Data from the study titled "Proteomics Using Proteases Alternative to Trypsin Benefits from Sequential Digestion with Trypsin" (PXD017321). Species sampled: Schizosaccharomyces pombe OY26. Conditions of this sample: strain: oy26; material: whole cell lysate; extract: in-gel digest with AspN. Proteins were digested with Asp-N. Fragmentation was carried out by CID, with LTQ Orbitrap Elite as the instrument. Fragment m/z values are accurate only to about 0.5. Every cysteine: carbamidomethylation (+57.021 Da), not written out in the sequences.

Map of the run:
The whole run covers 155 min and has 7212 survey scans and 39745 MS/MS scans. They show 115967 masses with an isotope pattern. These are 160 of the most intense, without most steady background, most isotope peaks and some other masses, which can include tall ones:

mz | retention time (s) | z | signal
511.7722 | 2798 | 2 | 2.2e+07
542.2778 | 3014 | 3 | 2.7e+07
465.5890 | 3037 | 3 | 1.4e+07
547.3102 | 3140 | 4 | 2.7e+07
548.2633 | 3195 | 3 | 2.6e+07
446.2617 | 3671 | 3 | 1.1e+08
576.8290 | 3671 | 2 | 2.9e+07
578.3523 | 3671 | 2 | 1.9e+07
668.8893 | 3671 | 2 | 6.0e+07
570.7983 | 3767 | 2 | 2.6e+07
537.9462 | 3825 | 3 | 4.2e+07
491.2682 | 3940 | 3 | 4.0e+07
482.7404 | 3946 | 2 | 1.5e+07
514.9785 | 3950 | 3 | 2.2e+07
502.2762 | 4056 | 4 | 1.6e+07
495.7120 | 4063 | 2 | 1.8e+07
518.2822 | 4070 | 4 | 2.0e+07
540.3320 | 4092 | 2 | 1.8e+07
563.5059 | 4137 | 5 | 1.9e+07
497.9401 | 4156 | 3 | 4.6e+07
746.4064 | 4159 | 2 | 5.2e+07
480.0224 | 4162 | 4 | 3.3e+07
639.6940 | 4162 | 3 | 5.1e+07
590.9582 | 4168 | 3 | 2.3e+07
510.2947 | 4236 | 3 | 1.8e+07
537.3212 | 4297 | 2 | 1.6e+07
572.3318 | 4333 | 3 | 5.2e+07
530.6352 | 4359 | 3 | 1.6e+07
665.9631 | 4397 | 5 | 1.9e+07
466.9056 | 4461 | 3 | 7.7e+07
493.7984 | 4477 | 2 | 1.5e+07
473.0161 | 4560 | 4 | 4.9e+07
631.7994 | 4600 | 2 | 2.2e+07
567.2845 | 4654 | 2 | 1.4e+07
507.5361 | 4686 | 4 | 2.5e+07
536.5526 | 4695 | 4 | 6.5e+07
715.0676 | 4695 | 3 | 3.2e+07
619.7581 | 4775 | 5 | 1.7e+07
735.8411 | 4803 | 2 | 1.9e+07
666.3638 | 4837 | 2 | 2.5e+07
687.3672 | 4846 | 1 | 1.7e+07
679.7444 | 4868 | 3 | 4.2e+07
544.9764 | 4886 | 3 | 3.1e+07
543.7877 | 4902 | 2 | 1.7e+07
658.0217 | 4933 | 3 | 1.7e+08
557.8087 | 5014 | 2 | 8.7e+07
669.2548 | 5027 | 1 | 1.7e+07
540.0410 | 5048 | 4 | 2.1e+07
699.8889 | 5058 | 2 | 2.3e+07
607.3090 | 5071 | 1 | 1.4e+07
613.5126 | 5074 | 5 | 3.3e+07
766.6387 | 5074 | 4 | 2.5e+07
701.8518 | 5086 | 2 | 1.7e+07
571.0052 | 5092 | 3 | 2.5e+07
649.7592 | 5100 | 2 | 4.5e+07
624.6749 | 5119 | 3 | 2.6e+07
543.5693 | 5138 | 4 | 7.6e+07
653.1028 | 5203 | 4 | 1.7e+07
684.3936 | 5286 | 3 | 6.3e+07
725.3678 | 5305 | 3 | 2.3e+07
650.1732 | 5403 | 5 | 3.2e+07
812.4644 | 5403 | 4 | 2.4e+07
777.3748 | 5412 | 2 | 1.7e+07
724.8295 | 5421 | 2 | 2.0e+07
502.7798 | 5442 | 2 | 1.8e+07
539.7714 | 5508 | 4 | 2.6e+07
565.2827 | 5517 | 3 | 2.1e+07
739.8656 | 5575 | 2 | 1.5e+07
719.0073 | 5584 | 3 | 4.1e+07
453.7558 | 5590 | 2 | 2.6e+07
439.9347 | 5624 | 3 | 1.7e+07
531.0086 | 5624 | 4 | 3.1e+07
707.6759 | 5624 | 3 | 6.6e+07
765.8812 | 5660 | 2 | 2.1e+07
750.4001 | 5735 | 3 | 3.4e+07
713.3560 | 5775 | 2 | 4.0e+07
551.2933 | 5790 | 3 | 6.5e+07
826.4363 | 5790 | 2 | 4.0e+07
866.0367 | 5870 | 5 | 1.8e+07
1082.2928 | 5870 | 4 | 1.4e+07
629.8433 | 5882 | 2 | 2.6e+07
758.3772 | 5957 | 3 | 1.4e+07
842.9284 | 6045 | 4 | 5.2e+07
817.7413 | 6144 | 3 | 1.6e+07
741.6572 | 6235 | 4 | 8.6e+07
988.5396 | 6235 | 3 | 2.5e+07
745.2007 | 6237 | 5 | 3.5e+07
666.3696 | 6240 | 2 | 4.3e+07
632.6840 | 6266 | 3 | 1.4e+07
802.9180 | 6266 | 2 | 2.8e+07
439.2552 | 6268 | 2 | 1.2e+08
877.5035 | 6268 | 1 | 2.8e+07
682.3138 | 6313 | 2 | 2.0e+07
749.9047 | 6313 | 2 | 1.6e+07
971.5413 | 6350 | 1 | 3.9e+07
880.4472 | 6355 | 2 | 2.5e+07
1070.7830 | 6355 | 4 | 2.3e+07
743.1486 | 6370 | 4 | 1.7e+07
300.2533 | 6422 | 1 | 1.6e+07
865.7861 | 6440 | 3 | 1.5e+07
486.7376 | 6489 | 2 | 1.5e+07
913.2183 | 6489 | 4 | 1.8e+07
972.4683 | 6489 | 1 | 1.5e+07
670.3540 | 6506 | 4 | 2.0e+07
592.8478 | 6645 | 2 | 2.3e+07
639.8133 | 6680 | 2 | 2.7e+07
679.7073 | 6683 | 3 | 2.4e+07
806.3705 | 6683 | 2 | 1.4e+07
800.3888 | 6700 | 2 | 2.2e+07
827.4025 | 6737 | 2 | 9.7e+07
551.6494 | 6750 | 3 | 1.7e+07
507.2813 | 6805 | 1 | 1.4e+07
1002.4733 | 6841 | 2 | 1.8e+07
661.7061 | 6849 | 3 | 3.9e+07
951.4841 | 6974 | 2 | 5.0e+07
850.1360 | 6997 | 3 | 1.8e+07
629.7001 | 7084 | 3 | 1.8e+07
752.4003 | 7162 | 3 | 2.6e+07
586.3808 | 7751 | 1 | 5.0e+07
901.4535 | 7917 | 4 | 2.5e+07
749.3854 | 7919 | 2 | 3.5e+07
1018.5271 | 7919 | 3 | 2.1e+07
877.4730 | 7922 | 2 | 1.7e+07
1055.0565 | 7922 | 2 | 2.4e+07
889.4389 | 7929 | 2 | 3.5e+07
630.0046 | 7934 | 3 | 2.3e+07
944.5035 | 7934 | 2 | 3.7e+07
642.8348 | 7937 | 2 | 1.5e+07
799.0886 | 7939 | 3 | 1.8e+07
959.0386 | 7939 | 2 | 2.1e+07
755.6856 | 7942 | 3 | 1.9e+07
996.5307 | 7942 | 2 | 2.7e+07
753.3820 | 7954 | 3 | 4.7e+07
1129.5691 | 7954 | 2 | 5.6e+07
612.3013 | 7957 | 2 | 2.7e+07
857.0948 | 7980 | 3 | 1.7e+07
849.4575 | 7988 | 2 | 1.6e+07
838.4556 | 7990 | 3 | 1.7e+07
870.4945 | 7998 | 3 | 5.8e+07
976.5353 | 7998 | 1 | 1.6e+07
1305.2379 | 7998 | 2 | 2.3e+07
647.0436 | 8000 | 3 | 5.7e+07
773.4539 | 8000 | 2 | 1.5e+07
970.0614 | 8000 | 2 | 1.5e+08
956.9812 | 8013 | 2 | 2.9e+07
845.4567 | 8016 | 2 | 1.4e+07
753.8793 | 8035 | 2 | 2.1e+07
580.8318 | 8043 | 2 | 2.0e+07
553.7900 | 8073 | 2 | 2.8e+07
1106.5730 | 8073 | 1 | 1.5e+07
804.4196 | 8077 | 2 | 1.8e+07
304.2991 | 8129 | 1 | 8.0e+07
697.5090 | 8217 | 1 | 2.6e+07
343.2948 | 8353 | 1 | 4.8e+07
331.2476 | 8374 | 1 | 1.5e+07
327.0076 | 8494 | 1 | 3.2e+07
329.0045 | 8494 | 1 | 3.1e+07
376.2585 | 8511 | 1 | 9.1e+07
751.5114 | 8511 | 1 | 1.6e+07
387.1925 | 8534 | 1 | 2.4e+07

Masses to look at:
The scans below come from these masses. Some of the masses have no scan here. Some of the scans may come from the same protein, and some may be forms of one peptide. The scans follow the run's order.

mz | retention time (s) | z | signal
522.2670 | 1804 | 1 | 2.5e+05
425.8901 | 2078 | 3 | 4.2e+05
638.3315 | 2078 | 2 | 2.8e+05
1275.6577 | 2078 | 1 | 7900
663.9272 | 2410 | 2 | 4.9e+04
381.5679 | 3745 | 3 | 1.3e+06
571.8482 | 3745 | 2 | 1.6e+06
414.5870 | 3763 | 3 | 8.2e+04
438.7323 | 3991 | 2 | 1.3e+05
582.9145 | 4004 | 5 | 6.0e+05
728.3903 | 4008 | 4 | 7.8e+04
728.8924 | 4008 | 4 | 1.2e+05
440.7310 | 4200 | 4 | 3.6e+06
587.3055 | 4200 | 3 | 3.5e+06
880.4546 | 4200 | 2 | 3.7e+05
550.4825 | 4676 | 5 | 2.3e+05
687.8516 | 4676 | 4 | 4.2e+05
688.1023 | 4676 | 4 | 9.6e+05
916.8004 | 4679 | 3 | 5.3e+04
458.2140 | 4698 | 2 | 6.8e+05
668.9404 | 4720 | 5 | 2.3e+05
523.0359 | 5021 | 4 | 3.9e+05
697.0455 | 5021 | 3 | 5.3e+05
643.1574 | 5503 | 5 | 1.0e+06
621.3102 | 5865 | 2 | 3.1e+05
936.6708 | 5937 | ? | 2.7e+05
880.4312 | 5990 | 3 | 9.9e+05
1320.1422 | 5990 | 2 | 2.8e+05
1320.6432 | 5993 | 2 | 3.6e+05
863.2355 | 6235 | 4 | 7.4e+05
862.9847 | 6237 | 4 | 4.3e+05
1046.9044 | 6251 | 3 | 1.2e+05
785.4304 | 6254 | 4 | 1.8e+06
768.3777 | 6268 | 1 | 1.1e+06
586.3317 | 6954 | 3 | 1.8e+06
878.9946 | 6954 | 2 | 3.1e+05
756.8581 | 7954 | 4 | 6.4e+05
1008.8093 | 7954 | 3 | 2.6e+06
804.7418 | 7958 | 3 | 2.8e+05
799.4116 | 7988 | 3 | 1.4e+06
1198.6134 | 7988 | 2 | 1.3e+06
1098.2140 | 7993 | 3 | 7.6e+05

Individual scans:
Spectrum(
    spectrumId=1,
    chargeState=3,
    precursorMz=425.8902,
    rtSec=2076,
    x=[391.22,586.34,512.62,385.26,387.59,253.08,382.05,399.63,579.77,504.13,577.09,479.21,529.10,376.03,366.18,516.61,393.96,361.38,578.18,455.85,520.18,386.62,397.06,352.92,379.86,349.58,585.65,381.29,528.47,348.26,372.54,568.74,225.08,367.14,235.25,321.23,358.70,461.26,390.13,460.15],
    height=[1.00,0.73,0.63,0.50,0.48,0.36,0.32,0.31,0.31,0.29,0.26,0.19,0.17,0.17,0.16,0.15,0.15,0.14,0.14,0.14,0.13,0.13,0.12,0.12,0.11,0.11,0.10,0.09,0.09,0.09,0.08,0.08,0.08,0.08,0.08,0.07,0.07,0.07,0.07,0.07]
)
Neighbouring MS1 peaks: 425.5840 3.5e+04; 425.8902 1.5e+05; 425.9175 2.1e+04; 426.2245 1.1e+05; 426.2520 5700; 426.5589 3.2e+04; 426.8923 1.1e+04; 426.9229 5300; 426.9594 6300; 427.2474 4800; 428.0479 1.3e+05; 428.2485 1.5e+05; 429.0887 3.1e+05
Identified fragments:
512.62	y10++
387.59	y11+++
253.08	b2
399.63	y8++
504.13	y5
479.21	b4
529.10	b10++
366.18	b3
455.85	y9++ or b8-H2O++
386.62	b7++
349.58	y7++
225.08	a2
321.23	y6++
461.26	b4-H2O
390.13	y8-H2O++
Shortlist: {"DHLIVGHRGANS": "firm, 99%"}

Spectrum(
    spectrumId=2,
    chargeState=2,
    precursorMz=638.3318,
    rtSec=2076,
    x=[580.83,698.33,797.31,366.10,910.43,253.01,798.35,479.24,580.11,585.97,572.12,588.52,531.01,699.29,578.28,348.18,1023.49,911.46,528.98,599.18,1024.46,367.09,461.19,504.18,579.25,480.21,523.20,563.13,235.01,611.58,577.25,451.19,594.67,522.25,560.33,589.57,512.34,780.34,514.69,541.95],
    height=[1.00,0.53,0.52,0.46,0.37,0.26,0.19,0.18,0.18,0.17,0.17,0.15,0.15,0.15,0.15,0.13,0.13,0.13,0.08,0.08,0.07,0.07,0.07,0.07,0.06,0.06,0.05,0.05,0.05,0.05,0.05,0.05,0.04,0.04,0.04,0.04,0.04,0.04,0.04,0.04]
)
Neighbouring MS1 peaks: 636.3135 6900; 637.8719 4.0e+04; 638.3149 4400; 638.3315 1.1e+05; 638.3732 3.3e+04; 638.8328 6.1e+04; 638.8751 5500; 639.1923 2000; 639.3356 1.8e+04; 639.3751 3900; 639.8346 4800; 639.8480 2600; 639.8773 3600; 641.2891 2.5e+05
Same neutral mass as scan 1, in a different charge state and at about the same time. Shared peaks include that scan's b2, b3, b4, b10++, y5 and y10++.
Identified fragments:
580.83	y11++
698.33	y7
797.31	y8
366.10	b3
910.43	y9
253.01	b2
798.35	y8 iso1
479.24	b4
585.97	b11++
699.29	y7 iso1
578.28	b5
348.18	y4 or b3-H2O
1023.49	y10
528.98	b10++
1024.46	y10 iso1
367.09	b3 iso1
461.19	b4-H2O
504.18	y5
579.25	b5 iso1
480.21	b4 iso1
235.01	b2-H2O
451.19	a4
560.33	b5-H2O
512.34	y10++
780.34	y8-NH3
Shortlist: {"DHLIVGHRGANS": "firm, 99%"}

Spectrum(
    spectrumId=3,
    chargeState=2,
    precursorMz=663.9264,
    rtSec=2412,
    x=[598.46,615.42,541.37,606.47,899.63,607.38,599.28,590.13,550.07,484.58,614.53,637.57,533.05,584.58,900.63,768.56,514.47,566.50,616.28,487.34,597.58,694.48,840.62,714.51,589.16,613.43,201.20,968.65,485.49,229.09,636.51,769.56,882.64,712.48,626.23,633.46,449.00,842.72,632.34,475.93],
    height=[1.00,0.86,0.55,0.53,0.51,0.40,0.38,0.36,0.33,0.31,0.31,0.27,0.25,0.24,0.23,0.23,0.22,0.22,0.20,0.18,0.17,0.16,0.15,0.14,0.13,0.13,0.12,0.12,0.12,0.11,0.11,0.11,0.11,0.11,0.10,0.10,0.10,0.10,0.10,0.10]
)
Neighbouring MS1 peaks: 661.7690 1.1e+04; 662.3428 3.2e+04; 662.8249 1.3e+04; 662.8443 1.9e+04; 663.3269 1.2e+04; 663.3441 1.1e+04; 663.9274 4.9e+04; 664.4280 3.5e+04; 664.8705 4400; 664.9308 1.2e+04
Identified fragments:
598.46	b11++ or y5-NH3
615.42	y5
606.47	y11++
899.63	y8
550.07	y10++
900.63	y8 iso1
514.47	y9++
616.28	y5 iso1
487.34	y4
694.48	b7-H2O
840.62	b8
714.51	y6
613.43	b6
201.20	a2
968.65	b9
229.09	b2
882.64	y8-NH3
712.48	b7
842.72	y7
Shortlist: {"DLAKGKVKKNLL": "firm, 99%"}

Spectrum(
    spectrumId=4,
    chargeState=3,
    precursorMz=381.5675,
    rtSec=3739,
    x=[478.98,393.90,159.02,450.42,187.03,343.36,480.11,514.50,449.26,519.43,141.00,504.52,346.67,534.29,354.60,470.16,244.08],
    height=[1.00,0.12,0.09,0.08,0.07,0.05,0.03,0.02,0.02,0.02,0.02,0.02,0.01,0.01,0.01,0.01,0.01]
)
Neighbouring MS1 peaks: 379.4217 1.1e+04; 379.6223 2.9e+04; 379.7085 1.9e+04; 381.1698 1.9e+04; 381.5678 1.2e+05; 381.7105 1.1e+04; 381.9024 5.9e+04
Identified fragments:
478.98	y9++
393.90	y7++
159.02	a2
450.42	y8++
187.03	b2
514.50	y10++
Shortlist: {"DAGLTGRKIIV": "firm, 99%"}

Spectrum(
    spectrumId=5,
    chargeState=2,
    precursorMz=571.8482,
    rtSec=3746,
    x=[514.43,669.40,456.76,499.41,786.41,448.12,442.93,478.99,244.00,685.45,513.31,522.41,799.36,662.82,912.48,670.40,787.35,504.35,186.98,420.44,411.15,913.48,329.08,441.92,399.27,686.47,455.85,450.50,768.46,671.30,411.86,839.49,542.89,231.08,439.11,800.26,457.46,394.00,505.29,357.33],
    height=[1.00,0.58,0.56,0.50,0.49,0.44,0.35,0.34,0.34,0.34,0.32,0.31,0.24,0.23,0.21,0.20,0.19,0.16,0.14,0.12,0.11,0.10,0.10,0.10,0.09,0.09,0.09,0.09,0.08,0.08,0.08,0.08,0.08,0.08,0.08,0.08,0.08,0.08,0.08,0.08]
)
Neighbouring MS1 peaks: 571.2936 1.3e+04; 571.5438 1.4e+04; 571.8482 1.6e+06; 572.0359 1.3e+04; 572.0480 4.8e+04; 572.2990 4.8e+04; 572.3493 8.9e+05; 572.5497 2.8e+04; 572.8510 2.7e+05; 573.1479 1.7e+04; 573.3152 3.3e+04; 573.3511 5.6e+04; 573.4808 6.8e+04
Same neutral mass as scan 4, in a different charge state and at about the same time. Recurring here: that scan's b2, y7++, y8++, y9++ and y10++.
Identified fragments:
514.43	y10++
456.76	b9++
786.41	y7
478.99	y9++
244.00	b3
685.45	y6
513.31	b10++
799.36	b8
912.48	b9
787.35	y7 iso1
186.98	b2
913.48	b9 iso1
329.08	a4
686.47	y6 iso1
450.50	y8++
768.46	y7-H2O
671.30	b7
231.08	y2
800.26	b8 iso1
394.00	y7++
Shortlist: {"DAGLTGRKIIV": "firm, 99%"}

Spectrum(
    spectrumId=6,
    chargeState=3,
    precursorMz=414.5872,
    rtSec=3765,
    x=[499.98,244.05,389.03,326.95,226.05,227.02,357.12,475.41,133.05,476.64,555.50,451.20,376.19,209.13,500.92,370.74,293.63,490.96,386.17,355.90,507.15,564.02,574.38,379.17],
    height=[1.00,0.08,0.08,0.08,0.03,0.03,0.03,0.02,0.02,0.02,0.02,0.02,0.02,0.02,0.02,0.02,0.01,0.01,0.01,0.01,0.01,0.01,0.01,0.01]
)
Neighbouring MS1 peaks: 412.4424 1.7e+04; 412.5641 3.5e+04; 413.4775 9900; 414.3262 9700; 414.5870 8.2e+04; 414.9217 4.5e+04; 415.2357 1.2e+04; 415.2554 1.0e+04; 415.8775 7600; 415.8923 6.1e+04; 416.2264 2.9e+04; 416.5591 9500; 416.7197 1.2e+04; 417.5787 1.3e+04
Identified fragments:
499.98	y9++
244.05	b2
226.05	b2-H2O
Shortlist: {"DQPITLVVTKK": "firm, 99%"}

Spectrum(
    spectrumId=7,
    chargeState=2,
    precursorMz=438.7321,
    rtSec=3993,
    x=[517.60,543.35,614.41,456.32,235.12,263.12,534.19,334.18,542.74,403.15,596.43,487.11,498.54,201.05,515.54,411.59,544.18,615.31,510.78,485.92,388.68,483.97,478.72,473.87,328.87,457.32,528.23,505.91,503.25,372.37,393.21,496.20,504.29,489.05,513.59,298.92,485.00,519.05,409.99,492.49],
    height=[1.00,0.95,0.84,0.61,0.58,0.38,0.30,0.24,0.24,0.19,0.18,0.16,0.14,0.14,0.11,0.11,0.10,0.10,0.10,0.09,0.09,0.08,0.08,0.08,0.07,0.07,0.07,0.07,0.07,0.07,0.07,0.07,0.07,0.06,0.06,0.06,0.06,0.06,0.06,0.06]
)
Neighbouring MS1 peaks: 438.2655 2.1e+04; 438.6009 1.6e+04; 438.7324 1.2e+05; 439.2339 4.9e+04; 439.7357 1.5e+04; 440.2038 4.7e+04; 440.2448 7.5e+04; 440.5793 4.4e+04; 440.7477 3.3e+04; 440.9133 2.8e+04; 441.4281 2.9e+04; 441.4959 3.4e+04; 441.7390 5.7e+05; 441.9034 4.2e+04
Identified fragments:
543.35	y5
614.41	y6
456.32	y4
235.12	a2
263.12	b2
334.18	b3
403.15	b4-H2O
544.18	y5 iso1
615.31	y6 iso1
457.32	y4 iso1
393.21	a4
Shortlist: {"DFASPALR": "good, 90%"}

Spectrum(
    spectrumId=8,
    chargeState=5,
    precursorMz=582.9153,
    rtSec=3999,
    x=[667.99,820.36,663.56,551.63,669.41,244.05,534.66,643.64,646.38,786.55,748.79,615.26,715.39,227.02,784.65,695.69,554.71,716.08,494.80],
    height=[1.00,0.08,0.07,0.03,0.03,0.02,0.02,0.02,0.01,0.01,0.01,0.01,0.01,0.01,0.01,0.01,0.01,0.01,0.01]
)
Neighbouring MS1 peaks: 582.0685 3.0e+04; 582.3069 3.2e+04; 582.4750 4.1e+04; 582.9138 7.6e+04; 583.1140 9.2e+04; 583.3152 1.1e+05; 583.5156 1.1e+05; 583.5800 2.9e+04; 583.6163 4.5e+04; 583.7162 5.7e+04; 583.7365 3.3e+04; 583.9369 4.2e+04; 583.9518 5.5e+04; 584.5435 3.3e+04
Identified fragments:
667.99	b6 or b19-H2O+++
551.63	y9++
244.05	b2
Shortlist: {"DQPITLVVTKKDGSVVEIPCKHTMSK": "tentative, 60%"}

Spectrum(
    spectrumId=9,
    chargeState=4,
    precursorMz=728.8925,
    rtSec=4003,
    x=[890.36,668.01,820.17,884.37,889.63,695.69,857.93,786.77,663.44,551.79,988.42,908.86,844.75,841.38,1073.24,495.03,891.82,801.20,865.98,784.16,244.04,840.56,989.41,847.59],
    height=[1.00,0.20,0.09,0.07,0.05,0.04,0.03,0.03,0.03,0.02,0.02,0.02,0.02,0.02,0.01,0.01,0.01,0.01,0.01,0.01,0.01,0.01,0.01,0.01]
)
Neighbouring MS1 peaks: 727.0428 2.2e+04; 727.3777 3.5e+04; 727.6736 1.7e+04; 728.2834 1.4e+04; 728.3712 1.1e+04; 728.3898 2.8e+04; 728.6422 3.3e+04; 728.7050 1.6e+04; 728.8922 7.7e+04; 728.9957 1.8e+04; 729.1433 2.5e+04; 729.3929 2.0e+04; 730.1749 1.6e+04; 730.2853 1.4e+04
Identified fragments:
668.01	b19-H2O+++ or b6
820.17	y22+++
786.77	y14++
Shortlist: {"DQPITLVVTKKDGSVVEIPCKHTMSK picked at isotope +2": "good, 90%"}

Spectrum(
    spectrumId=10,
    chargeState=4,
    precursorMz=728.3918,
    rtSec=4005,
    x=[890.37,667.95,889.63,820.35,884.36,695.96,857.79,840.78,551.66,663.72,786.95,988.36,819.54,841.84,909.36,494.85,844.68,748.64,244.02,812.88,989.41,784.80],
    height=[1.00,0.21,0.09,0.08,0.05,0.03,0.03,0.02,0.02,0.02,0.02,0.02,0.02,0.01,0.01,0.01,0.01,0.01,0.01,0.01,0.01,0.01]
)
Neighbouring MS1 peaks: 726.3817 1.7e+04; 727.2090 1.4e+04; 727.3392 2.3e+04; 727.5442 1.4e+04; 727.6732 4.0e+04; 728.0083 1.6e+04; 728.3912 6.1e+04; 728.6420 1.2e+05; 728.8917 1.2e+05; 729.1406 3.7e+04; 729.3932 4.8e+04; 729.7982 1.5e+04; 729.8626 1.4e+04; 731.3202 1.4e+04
Identified fragments:
667.95	b19-H2O+++ or b6
889.63	y24+++
857.79	y23+++
840.78	b16++
551.66	y9++
244.02	b2
Shortlist: {"DQPITLVVTKKDGSVVEIPCKHTMSK": "good, 90%"}

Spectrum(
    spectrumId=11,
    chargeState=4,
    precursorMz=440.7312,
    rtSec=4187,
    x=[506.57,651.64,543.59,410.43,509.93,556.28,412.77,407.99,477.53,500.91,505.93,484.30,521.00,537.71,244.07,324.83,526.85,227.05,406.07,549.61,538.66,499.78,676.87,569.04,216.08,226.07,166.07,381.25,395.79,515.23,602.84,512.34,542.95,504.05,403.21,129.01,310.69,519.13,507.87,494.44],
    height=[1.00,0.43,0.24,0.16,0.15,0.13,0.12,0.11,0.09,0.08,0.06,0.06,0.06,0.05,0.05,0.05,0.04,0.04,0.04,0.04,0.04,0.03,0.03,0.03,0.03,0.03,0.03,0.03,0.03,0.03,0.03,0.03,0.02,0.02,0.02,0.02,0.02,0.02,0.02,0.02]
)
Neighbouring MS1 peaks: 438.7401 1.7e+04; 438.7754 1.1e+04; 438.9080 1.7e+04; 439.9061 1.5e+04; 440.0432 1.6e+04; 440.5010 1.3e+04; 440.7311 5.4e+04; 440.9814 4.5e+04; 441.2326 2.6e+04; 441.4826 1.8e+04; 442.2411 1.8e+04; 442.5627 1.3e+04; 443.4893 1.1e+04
Identified fragments:
506.57	y12+++
651.64	y10++
509.93	y8++
556.28	b5
477.53	y11+++
244.07	b2
227.05	b2-NH3
216.08	a2
226.07	b2-H2O
166.07	y1
602.84	y9++
Shortlist: {"DQSKPWEQPKELKF": "firm, 99%"}

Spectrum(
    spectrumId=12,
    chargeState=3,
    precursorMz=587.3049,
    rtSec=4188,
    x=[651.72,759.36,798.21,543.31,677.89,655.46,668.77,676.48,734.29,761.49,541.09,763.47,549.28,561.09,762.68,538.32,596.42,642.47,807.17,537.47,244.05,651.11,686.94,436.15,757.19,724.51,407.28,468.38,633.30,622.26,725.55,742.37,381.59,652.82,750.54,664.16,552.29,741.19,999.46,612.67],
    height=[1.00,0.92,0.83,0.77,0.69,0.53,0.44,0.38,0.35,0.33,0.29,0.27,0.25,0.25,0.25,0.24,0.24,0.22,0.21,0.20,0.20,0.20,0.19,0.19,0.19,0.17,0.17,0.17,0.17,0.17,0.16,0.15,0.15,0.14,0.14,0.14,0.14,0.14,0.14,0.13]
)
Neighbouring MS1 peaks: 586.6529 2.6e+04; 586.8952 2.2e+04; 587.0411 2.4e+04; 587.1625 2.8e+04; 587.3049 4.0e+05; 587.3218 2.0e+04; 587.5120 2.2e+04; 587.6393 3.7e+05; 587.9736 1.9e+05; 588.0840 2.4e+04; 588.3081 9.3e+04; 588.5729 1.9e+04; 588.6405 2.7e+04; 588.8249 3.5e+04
Identified fragments:
651.72	y10++
759.36	y12++
798.21	b13++
734.29	b12++
761.49	y6
538.32	b5-H2O
642.47	y10-H2O++
244.05	b2
436.15	b7++
407.28	y3
742.37	b6
664.16	y5
999.46	b8
612.67	b10++
Shortlist: {"DQSKPWEQPKELKF": "firm, 99%"}

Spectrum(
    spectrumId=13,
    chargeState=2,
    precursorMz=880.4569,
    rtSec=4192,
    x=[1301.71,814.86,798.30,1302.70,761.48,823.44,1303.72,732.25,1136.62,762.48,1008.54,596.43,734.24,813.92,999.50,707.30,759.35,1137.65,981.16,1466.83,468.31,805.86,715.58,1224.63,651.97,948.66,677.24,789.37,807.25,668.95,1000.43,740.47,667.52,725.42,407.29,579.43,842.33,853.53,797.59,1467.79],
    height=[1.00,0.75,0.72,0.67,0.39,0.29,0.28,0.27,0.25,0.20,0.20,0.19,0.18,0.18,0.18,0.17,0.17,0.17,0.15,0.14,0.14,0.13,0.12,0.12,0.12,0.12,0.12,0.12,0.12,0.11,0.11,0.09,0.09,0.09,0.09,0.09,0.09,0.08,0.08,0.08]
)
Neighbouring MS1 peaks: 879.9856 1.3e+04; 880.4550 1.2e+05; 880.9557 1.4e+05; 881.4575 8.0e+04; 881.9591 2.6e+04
The same neutral mass as scan 12, at another charge and at about the same time. The peaks in common include scan 12's b8, b13++, y3 and y6.
Identified fragments:
1301.71	y10
798.30	b13++
1302.70	y10 iso1
761.48	y6
823.44	y13++
762.48	y6 iso1
813.92	y13-H2O++
999.50	b8
1466.83	b12
715.58	y11++
1224.63	b10
1000.43	b8 iso1
725.42	b6-NH3
407.29	y3
1467.79	b12 iso1
Shortlist: {"DQSKPWEQPKELKF": "firm, 99%"}

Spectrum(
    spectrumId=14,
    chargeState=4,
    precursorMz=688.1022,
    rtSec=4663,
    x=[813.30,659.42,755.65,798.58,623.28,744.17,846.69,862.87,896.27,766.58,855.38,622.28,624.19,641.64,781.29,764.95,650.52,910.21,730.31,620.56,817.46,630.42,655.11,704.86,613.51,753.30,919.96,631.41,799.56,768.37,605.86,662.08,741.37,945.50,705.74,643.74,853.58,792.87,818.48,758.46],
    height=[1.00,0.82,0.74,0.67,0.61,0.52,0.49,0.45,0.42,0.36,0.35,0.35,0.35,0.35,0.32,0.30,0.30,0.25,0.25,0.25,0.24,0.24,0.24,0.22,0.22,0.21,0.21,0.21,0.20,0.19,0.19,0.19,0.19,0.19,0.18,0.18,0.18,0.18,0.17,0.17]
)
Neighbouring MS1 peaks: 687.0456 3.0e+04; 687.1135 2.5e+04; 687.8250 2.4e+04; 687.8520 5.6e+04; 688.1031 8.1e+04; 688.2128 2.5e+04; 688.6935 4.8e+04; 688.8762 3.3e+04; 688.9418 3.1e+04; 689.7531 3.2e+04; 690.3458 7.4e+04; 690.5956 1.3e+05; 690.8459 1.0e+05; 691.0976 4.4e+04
Identified fragments:
813.30	y17++
755.65	y16++
623.28	y7
862.87	y18++
620.56	b12++
817.46	y9
704.86	y15++
945.50	y11
Shortlist: {"DAGLTGRKIIVDTYGGWGAHGGGAFSGK picked at isotope +1": "good, 90%"}

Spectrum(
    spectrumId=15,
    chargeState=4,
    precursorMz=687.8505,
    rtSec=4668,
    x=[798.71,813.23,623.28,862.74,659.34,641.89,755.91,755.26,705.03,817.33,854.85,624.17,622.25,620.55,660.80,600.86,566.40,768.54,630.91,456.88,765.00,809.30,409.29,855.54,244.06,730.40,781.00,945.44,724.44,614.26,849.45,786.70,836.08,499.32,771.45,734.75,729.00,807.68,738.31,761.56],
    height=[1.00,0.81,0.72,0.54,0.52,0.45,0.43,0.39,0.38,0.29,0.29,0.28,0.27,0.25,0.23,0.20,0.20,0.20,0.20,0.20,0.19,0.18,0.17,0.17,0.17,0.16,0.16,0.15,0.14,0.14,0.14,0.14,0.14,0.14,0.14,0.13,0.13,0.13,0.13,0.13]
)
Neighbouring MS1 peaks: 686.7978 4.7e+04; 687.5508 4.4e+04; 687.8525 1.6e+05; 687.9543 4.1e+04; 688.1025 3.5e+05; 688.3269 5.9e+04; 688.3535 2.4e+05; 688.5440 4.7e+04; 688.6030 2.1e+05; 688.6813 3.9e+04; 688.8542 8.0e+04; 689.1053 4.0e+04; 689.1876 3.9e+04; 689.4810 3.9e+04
Identified fragments:
813.23	y17++
623.28	y7
862.74	y18++
755.26	y16++
705.03	y15++
817.33	y9
624.17	y7 iso1
620.55	b12++
566.40	y6 or y12++
456.88	b9++
809.30	b16++
409.29	y9++
244.06	b3
781.00	b15++
945.44	y11
836.08	y25+++
771.45	a8 or b24+++
Shortlist: {"DAGLTGRKIIVDTYGGWGAHGGGAFSGK": "firm, 99%"}

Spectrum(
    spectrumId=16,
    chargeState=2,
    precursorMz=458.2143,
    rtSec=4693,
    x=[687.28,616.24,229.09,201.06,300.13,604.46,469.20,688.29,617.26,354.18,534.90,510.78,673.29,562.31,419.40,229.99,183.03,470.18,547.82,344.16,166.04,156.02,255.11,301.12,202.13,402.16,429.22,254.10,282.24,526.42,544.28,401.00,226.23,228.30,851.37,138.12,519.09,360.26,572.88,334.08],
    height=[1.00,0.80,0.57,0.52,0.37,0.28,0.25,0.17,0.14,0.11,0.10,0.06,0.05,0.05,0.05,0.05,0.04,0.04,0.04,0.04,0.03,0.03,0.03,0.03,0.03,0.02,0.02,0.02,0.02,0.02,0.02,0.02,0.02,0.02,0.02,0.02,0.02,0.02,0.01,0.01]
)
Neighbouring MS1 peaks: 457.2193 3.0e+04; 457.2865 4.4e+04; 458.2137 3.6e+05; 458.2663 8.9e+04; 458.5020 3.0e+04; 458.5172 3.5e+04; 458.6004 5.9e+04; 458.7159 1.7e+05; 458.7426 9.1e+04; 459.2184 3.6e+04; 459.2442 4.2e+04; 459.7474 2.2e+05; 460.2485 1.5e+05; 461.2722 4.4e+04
Identified fragments:
687.28	y6
616.24	y5
229.09	b2
201.06	a2
300.13	b3
469.20	y4
688.29	y6 iso1
617.26	y5 iso1
354.18	y3
562.31	b5
470.18	y4 iso1
344.16	y6++
156.02	y1
429.22	b4-H2O
282.24	b3-H2O
544.28	b5-H2O
Shortlist: {"DLAFDPTH": "firm, 99%"}

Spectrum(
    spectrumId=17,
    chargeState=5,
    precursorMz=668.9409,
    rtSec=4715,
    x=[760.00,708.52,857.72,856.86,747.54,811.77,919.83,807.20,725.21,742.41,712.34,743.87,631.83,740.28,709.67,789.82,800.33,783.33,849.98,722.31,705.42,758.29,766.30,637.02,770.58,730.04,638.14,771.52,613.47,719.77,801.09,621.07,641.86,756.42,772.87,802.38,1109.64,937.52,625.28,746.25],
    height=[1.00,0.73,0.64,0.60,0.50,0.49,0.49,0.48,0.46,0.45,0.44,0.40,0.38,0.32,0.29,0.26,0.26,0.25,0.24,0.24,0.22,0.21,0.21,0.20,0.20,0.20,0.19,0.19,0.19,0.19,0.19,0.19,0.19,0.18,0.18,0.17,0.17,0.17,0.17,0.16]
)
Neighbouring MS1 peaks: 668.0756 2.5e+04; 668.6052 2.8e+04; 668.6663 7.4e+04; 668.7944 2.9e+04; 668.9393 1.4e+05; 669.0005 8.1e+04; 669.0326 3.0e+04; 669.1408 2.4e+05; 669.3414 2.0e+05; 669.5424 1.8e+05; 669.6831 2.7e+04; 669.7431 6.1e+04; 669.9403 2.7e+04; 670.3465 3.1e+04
Identified fragments:
747.54	b23+++
919.83	y19++
705.42	y14++
637.02	y13++
613.47	y19+++
772.87	y23+++
Shortlist: {"DAGLTGRKIIVDTYGGWGAHGGGAFSGKDYSKV": "good, 90%"}

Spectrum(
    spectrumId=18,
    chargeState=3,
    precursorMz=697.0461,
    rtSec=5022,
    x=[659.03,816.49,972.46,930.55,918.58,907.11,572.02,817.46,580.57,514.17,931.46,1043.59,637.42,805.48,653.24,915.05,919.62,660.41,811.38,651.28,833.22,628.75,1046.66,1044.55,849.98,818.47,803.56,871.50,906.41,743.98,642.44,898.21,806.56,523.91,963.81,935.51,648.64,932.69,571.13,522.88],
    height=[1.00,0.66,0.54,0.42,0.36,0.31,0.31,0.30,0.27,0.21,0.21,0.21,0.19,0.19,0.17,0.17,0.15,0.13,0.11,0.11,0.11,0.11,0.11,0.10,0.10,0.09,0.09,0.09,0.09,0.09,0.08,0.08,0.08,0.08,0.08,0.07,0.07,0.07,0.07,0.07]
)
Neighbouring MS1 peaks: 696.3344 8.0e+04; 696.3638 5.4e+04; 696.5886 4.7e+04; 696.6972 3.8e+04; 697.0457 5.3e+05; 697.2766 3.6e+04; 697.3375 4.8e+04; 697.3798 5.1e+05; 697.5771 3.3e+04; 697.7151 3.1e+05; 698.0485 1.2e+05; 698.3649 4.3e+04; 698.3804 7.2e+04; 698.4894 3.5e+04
Identified fragments:
659.03	y17+++
816.49	y7
972.46	b17++
930.55	y8
918.58	b8
817.46	y7 iso1
580.57	b10++
931.46	y8 iso1
1043.59	y9
637.42	b11++
805.48	b7
919.62	b8 iso1
1046.66	b9
1044.55	y9 iso1
642.44	b6
806.56	b7 iso1
523.91	b9++
648.64	b17+++
Shortlist: {"DIRGSLYLKLNPDRVAMQ": "firm, 99%"}

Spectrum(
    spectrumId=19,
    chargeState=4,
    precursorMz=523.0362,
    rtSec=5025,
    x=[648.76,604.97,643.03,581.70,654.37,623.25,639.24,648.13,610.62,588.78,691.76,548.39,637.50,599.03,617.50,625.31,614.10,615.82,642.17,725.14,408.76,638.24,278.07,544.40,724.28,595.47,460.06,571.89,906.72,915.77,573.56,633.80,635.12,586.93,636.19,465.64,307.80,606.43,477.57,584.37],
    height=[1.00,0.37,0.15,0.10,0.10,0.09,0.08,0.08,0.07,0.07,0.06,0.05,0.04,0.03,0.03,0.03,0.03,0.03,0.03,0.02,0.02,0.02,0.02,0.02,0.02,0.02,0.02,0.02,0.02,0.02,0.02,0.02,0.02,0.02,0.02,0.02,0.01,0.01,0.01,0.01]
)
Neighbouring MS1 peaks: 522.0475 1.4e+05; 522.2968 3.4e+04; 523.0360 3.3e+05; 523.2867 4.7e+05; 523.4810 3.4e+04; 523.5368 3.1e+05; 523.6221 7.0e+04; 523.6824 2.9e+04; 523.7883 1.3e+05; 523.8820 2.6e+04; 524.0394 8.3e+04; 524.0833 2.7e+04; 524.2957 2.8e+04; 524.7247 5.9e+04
Same neutral mass as scan 18, at another charge and at about the same time. The peaks in common include scan 18's b6, b11++ and b17+++.
Identified fragments:
648.76	b17+++
604.97	b16+++
643.03	y11++
637.50	b11++
625.31	b6-NH3
642.17	b6
408.76	y7++
278.07	y2
724.28	y12++
Shortlist: {"DIRGSLYLKLNPDRVAMQ": "good, 90%"}

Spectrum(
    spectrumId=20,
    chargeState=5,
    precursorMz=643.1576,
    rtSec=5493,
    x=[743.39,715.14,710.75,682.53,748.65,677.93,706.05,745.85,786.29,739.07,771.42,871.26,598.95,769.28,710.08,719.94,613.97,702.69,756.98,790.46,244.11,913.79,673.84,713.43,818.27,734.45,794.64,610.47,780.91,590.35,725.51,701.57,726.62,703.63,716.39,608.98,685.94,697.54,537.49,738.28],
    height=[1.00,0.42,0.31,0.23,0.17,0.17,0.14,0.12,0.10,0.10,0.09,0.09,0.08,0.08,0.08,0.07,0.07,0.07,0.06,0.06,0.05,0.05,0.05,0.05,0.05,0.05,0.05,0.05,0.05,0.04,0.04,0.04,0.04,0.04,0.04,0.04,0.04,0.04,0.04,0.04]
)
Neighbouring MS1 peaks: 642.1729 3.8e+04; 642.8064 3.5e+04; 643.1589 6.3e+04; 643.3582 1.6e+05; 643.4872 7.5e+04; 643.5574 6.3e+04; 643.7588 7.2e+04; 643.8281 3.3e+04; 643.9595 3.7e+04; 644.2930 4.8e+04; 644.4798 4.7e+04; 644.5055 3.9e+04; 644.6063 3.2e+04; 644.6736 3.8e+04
Identified fragments:
682.53	y6-H2O
786.29	b21+++
871.26	b24+++
244.11	b2
Shortlist: {"DQIEFFKAGSALNLIREKAHSGVVNQKVI": "tentative, 60%"}

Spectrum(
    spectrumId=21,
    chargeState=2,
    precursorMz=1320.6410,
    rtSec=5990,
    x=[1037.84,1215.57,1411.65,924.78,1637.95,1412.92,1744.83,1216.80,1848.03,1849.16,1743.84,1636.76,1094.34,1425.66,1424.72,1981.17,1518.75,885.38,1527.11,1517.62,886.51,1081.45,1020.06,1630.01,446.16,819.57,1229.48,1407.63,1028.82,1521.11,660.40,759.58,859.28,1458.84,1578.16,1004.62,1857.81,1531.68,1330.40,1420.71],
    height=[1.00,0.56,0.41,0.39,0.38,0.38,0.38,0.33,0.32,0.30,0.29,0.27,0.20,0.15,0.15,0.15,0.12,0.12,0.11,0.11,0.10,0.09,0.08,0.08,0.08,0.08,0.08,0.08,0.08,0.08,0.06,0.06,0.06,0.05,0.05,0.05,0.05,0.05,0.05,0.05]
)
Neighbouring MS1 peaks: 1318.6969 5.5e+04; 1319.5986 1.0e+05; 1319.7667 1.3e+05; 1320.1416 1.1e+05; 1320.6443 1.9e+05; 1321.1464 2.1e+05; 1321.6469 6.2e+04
Identified fragments:
1037.84	y19++
1215.57	y11
1411.65	y13
924.78	y17++
1848.03	y17
1849.16	y17 iso1
1636.76	y15
1094.34	y20++
1425.66	b13 iso1
1424.72	b13
446.16	y4
1407.63	b13-NH3
660.40	y6
759.58	y7
Shortlist: {"DSSYIPEPNPQPVPETEVTIDPKS picked at isotope +1": "fair, 70%", "DSSYIPEPN(+0.98)PQPVPETEVTIDPKS": "speculative, 15%"}
Deamidation and a 13C precursor both add about 1 Da.

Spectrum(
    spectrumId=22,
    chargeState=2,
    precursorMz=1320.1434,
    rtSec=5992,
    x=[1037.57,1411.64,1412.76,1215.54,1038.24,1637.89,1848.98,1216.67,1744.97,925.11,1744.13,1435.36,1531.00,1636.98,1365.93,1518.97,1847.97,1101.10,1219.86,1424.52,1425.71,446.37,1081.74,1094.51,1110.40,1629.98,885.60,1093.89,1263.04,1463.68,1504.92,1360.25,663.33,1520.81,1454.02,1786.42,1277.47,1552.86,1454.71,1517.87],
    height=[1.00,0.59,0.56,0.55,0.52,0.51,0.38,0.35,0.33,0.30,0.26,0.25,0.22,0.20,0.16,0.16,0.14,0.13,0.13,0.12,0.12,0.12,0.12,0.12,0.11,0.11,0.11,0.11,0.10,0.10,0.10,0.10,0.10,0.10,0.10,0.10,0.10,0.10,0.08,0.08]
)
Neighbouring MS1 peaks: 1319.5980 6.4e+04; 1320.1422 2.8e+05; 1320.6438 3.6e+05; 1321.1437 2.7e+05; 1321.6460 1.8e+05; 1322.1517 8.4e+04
Identified fragments:
1037.57	y19++
1411.64	y13
1412.76	y13 iso1
1215.54	y11
1216.67	y11 iso1
1636.98	y15
1847.97	y17
1424.52	b13
1425.71	b13 iso1
446.37	y4
1094.51	y20++
1263.04	y23++
663.33	b6
Shortlist: {"DSSYIPEPNPQPVPETEVTIDPKS": "good, 90%"}

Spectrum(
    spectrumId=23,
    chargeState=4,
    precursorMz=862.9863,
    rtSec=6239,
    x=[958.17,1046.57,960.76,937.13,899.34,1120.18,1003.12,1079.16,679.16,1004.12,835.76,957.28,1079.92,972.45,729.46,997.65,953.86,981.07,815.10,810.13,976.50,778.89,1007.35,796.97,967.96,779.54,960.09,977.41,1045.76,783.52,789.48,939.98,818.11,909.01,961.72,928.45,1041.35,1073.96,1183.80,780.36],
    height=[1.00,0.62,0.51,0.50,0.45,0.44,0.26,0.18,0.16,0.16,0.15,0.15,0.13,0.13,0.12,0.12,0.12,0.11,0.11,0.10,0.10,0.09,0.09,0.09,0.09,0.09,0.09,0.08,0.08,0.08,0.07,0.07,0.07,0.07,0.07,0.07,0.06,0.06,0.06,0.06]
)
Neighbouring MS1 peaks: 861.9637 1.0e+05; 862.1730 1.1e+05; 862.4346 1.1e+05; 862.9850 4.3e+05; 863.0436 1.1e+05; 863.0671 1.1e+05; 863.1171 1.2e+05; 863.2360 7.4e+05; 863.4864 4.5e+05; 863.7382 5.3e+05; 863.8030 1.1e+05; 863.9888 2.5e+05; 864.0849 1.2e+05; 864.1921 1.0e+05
Identified fragments:
899.34	y25+++
1003.12	y28+++
1079.16	y30+++
679.16	y12++
835.76	y15++
729.46	y13++
778.89	y14++ or b23+++
1007.35	y18++
909.01	y16++
Shortlist: {"DVVEQAISAGLKPKVPFLVTPGSEQIRATIER": "good, 90%"}

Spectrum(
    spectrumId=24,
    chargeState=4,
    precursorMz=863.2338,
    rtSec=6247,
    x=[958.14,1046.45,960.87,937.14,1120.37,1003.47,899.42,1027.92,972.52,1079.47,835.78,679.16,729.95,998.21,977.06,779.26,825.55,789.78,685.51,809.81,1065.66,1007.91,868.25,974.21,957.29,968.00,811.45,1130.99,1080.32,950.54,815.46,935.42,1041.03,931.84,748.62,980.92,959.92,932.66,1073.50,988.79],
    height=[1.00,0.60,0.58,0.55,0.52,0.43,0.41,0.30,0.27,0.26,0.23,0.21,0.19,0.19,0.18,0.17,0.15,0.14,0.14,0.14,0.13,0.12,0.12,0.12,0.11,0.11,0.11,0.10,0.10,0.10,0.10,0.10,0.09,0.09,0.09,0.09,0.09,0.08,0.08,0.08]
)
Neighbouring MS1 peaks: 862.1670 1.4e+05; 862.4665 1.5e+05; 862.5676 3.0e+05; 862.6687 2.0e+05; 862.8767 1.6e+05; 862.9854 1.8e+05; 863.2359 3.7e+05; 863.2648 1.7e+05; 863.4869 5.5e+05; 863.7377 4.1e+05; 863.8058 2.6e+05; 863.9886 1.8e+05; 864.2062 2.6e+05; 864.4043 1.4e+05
Identified fragments:
958.14	y17++
1046.45	y29+++
960.87	y27+++
937.14	y26+++
1120.37	y20++
1003.47	y28+++
899.42	y25+++
1007.91	y18++
Shortlist: {"DVVEQAISAGLKPKVPFLVTPGSEQ(+0.98)IRATIER": "fair, 70%"}

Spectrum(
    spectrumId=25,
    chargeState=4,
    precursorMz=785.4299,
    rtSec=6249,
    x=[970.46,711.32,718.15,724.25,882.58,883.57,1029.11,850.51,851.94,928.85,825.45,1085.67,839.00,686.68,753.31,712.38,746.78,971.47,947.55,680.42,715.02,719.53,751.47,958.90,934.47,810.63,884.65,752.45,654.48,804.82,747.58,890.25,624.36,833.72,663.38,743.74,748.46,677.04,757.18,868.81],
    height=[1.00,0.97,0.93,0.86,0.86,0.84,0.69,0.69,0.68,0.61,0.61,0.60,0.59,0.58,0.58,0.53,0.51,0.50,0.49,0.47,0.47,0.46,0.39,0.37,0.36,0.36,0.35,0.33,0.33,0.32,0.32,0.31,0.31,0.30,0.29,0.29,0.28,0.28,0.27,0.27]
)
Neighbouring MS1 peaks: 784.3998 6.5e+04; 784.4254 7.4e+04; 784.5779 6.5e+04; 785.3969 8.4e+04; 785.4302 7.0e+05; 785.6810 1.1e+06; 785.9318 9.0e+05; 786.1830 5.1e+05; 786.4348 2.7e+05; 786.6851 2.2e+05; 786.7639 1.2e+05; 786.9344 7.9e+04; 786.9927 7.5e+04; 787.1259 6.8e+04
Identified fragments:
970.46	y9
711.32	y6
850.51	b8
712.38	y6 iso1
971.47	y9 iso1
947.55	b17++
751.47	b7
624.36	y5
Shortlist: {"DLRPGVLVKSLKLQTPFYLSTASYGHFT": "good, 90%"}

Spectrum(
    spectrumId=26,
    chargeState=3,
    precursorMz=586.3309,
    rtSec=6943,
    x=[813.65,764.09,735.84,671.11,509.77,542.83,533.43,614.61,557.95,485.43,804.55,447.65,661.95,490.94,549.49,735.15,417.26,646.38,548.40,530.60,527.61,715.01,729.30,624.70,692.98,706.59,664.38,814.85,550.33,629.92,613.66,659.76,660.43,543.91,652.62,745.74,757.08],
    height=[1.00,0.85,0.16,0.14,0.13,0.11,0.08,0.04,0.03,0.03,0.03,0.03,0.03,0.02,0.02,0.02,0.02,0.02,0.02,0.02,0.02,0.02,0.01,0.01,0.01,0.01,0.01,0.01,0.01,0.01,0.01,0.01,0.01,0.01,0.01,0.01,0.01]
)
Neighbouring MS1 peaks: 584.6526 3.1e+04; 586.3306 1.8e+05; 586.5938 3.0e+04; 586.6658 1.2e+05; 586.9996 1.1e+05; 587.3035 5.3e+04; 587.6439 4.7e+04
Identified fragments:
813.65	b15++
764.09	b14++
735.84	b13++
671.11	b12++
509.77	b14+++
542.83	b15+++
614.61	b11++
557.95	b10++
804.55	b15-H2O++
661.95	b12-H2O++
Shortlist: {"DKVSTRGIEQLLEGVL": "firm, 99%"}

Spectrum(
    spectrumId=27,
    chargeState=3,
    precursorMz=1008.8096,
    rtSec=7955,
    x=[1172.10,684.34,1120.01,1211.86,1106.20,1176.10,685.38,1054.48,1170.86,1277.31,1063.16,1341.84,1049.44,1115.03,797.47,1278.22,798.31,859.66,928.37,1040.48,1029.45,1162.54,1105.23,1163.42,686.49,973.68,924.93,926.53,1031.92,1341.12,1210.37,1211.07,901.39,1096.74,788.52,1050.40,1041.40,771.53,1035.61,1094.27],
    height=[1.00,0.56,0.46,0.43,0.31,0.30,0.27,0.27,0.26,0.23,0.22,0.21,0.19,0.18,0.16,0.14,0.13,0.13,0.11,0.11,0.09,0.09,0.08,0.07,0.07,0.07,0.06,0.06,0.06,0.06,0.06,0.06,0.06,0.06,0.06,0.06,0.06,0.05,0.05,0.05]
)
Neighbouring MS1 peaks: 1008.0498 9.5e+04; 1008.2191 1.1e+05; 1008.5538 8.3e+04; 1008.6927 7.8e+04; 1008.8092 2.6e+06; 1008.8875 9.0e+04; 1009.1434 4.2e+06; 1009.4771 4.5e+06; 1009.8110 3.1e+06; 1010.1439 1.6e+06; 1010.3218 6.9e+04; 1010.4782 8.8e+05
Identified fragments:
684.34	y6
685.38	y6 iso1
1170.86	b21++
1049.44	b19++
797.47	y7
859.66	y15++
928.37	y8
1040.48	b19-NH3++ or b19-H2O++
1029.45	y9 or b10
1162.54	b21-NH3++ or b21-H2O++
924.93	y16++
901.39	b9
788.52	b8
Shortlist: {"DASAQMALLQFMTCGLEKTMIPASIHC": "good, 90%"}

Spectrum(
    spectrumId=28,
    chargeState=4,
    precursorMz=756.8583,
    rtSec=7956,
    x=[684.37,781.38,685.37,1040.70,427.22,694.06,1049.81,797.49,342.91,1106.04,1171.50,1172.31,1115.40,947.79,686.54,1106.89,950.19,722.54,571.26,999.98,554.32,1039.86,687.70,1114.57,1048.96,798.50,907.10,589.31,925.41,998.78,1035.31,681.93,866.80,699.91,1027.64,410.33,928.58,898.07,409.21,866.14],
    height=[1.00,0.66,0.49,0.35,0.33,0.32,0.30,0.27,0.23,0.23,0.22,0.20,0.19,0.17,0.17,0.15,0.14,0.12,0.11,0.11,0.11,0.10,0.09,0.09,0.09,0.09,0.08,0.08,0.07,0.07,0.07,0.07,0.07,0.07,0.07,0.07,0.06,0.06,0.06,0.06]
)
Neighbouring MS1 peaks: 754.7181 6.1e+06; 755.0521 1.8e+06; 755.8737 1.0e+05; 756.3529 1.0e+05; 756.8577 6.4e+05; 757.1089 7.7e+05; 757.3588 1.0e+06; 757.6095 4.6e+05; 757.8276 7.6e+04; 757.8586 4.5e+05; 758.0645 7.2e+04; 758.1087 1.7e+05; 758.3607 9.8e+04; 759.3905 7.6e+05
The same neutral mass as scan 27, at another charge and at about the same time. Recurring here: that scan's b19++, y6, y7 and y8.
Identified fragments:
684.37	y6
685.37	y6 iso1
797.49	y7
342.91	y6++
1171.50	b21++
1114.57	b20++
1048.96	b19++
798.50	y7 iso1
928.58	y8
Shortlist: {"DASAQMALLQFMTCGLEKTMIPASIHC": "tentative, 60%"}

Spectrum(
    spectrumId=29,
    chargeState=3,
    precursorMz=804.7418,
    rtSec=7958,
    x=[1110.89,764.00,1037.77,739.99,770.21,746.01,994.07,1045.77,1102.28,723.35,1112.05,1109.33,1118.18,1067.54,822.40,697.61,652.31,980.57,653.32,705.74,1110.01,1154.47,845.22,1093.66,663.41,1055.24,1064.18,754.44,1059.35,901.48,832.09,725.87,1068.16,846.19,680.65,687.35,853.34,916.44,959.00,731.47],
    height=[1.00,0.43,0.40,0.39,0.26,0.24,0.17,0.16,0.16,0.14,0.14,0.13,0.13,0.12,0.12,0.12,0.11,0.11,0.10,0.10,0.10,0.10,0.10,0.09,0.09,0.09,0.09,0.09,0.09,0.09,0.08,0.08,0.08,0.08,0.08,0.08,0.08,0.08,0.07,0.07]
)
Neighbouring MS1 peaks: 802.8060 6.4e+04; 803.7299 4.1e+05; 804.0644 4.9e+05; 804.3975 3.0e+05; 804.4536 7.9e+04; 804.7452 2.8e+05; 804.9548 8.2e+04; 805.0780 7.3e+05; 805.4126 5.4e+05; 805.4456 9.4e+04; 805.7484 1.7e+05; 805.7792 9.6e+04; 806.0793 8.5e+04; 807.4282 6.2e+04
Identified fragments:
1110.89	b21++
723.35	y7
822.40	y8
652.31	y6
980.57	b19++
916.44	b18++
Shortlist: {"DGNPSTM(+15.99)NFLTSPVIVAAKIFSS": "good, 90%"}

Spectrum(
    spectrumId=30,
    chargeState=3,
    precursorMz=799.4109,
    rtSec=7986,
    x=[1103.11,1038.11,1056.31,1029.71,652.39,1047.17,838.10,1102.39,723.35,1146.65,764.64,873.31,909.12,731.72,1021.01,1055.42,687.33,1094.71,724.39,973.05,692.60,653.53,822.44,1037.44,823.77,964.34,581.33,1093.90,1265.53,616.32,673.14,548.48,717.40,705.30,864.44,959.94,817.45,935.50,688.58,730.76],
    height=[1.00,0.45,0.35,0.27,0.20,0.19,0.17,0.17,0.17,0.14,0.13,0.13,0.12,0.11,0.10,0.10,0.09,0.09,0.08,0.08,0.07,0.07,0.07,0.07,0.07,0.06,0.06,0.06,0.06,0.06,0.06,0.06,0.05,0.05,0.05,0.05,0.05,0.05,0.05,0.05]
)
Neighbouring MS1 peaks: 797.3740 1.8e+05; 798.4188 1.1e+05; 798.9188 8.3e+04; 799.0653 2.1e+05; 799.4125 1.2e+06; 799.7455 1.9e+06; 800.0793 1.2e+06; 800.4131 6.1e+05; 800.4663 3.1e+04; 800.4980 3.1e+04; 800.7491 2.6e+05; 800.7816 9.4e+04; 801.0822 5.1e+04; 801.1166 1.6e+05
Against scan 29, this peptide measures about 15.99 Da lighter. Recurring here: scan 29's y6, y7 and y8.
Identified fragments:
652.39	y6
1102.39	b21++
723.35	y7
873.31	b17++
731.72	b14++
1055.42	y20++
724.39	y7 iso1
653.53	y6 iso1
822.44	y8
964.34	b9
581.33	y5
1265.53	b12
705.30	y7-H2O
817.45	b8
935.50	y9
Shortlist: {"DGNPSTMNFLTSPVIVAAKIFSS": "good, 90%"}

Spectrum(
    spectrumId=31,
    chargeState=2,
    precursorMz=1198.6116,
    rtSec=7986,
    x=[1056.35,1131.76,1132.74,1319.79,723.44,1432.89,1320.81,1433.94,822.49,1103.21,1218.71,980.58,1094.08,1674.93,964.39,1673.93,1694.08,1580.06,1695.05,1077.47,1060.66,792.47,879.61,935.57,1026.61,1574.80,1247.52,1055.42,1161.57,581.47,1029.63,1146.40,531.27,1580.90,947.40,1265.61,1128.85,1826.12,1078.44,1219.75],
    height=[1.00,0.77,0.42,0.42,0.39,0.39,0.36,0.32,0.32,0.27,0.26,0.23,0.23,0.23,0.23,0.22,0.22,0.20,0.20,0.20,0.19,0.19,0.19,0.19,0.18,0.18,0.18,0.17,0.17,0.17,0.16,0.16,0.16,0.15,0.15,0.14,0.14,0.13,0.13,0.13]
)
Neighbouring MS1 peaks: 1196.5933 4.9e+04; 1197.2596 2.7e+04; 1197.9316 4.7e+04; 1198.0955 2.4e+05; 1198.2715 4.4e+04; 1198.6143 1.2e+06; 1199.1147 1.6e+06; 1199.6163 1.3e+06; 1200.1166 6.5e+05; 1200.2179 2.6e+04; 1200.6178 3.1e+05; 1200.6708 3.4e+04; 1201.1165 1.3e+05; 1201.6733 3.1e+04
Same neutral mass as scan 30, at another charge and at about the same time. Recurring here: that scan's b9, b12, y5, y7, y8 and y9.
Identified fragments:
1131.76	y11
1132.74	y11 iso1
1319.79	y13
723.44	y7
1432.89	y14
1320.81	y13 iso1
1433.94	y14 iso1
822.49	y8
1218.71	y12
1674.93	b16 iso1
964.39	b9
1673.93	b16
1694.08	y16
1580.06	y15
1695.05	y16 iso1
1077.47	b10
935.57	y9
1574.80	b15
1247.52	b12-H2O
1161.57	b11-NH3
581.47	y5
1146.40	b22++
1580.90	y15 iso1
947.40	b9-NH3
1265.61	b12
1078.44	b10 iso1
1219.75	y12 iso1
Shortlist: {"DGNPSTMNFLTSPVIVAAKIFSS": "firm, 99%"}

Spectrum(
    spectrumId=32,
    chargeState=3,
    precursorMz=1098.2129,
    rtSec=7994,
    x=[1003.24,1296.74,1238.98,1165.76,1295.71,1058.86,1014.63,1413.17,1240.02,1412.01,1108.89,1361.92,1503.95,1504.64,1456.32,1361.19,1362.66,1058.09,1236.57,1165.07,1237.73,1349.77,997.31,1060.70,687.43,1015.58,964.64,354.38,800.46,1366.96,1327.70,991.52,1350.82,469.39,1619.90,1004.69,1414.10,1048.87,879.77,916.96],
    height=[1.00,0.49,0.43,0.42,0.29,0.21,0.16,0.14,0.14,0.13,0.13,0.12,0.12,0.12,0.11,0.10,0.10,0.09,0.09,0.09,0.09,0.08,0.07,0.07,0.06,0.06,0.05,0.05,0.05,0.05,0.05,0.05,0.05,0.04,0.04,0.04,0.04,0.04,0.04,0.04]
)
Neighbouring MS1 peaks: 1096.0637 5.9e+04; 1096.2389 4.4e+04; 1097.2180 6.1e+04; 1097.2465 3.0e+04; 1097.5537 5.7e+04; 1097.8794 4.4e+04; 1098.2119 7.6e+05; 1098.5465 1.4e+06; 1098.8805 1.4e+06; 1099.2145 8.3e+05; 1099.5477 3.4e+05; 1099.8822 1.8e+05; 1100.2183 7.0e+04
Compared with scan 16, this peptide measures about 2377.20 Da heavier. Shared peaks include scan 16's y3, y4 and y6.
Identified fragments:
1003.24	y28+++
1238.98	y23++
1295.71	y24++
1014.63	y19++
1413.17	b27++
1412.01	y26++
1108.89	y21++
1503.95	y28++
1361.19	y25++
1362.66	b13
1058.09	y20++
1236.57	y11
1165.07	y22++
1237.73	y11 iso1
1349.77	y12
687.43	y6
354.38	y3
800.46	y7
1350.82	y12 iso1
469.39	y4
1619.90	y15
916.96	y17++
Shortlist: {"DGNPSTMNFLTSPVIVAAKIFSSDLAFDPTH": "firm, 99%"}

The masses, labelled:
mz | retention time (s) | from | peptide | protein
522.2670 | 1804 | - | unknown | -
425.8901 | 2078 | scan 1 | DHLIVGHRGANS | aco2
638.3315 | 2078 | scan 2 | DHLIVGHRGANS | aco2
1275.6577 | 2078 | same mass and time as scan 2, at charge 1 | DHLIVGHRGANS | aco2
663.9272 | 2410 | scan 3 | DLAKGKVKKNLL | SPBC1711.05
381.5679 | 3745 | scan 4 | DAGLTGRKIIV | sam1
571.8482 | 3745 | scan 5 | DAGLTGRKIIV | sam1
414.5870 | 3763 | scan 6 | DQPITLVVTKK | aco2
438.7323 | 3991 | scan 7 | DFASPALR | SPBC1711.05
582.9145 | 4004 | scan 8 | DQPITLVVTKKDGSVVEIPCKHTMSK (uncertain) | aco2, if the peptide is right
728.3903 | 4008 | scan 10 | DQPITLVVTKKDGSVVEIPCKHTMSK | aco2
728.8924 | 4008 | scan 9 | DQPITLVVTKKDGSVVEIPCKHTMSK picked at isotope +2 | aco2
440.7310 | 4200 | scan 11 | DQSKPWEQPKELKF | sam1
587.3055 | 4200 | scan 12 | DQSKPWEQPKELKF | sam1
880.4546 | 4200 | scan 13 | DQSKPWEQPKELKF | sam1
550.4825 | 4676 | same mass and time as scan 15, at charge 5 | DAGLTGRKIIVDTYGGWGAHGGGAFSGK | sam1
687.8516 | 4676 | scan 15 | DAGLTGRKIIVDTYGGWGAHGGGAFSGK | sam1
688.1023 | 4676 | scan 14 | DAGLTGRKIIVDTYGGWGAHGGGAFSGK picked at isotope +1 | sam1
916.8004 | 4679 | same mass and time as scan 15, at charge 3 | DAGLTGRKIIVDTYGGWGAHGGGAFSGK | sam1
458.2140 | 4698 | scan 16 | DLAFDPTH | aco2
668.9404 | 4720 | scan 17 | DAGLTGRKIIVDTYGGWGAHGGGAFSGKDYSKV | sam1
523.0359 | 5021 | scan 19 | DIRGSLYLKLNPDRVAMQ | aco2
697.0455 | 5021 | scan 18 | DIRGSLYLKLNPDRVAMQ | aco2
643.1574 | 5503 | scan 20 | DQIEFFKAGSALNLIREKAHSGVVNQKVI (uncertain) | aco2, if the peptide is right
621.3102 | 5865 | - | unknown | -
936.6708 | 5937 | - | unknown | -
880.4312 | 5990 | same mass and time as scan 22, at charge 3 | DSSYIPEPNPQPVPETEVTIDPKS | aco2
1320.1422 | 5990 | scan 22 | DSSYIPEPNPQPVPETEVTIDPKS | aco2
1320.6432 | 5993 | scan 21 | DSSYIPEPNPQPVPETEVTIDPKS picked at isotope +1 (uncertain) | aco2
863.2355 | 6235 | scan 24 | DVVEQAISAGLKPKVPFLVTPGSEQ(+0.98)IRATIER (uncertain) | aco2, if the peptide is right
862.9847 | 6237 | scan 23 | DVVEQAISAGLKPKVPFLVTPGSEQIRATIER | aco2
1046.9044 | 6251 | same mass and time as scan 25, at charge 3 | DLRPGVLVKSLKLQTPFYLSTASYGHFT | sam1
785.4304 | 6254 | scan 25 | DLRPGVLVKSLKLQTPFYLSTASYGHFT | sam1
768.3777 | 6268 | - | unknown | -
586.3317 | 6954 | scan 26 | DKVSTRGIEQLLEGVL | aco2
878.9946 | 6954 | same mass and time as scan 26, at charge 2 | DKVSTRGIEQLLEGVL | aco2
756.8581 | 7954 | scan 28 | DASAQMALLQFMTCGLEKTMIPASIHC (uncertain) | aco2, if the peptide is right
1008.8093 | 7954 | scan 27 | DASAQMALLQFMTCGLEKTMIPASIHC | aco2
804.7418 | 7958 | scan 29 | DGNPSTM(+15.99)NFLTSPVIVAAKIFSS | aco2
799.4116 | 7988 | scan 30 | DGNPSTMNFLTSPVIVAAKIFSS | aco2
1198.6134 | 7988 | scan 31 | DGNPSTMNFLTSPVIVAAKIFSS | aco2
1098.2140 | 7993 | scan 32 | DGNPSTMNFLTSPVIVAAKIFSSDLAFDPTH | aco2

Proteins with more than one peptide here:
- Scans 1, 2, 6, 9, 10, 16, 18, 19, 21, 22, 23, 26, 27, 29, 30, 31 and 32: 11 peptides of Aconitase-ribosomal protein bL21m fusion protein (aco2, Q9P7D4). These scans cover residues 88-144, 407-438, 491-521, 551-574 and 732-773 of its 918 residues. Scans 8, 20, 24 and 28 may belong here too.
- Scans 3 and 7: 2 peptides of LisH domain-containing protein C1711.05 (SPBC1711.05, Q9P785). These scans cover residues 38-49 and 392-399 of its 451 residues.
- Scans 4, 5, 11, 12, 13, 14, 15, 17 and 25: 5 peptides of S-adenosylmethionine synthase (sam1, O60198). These scans cover residues 245-277 and 341-382 of its 382 residues.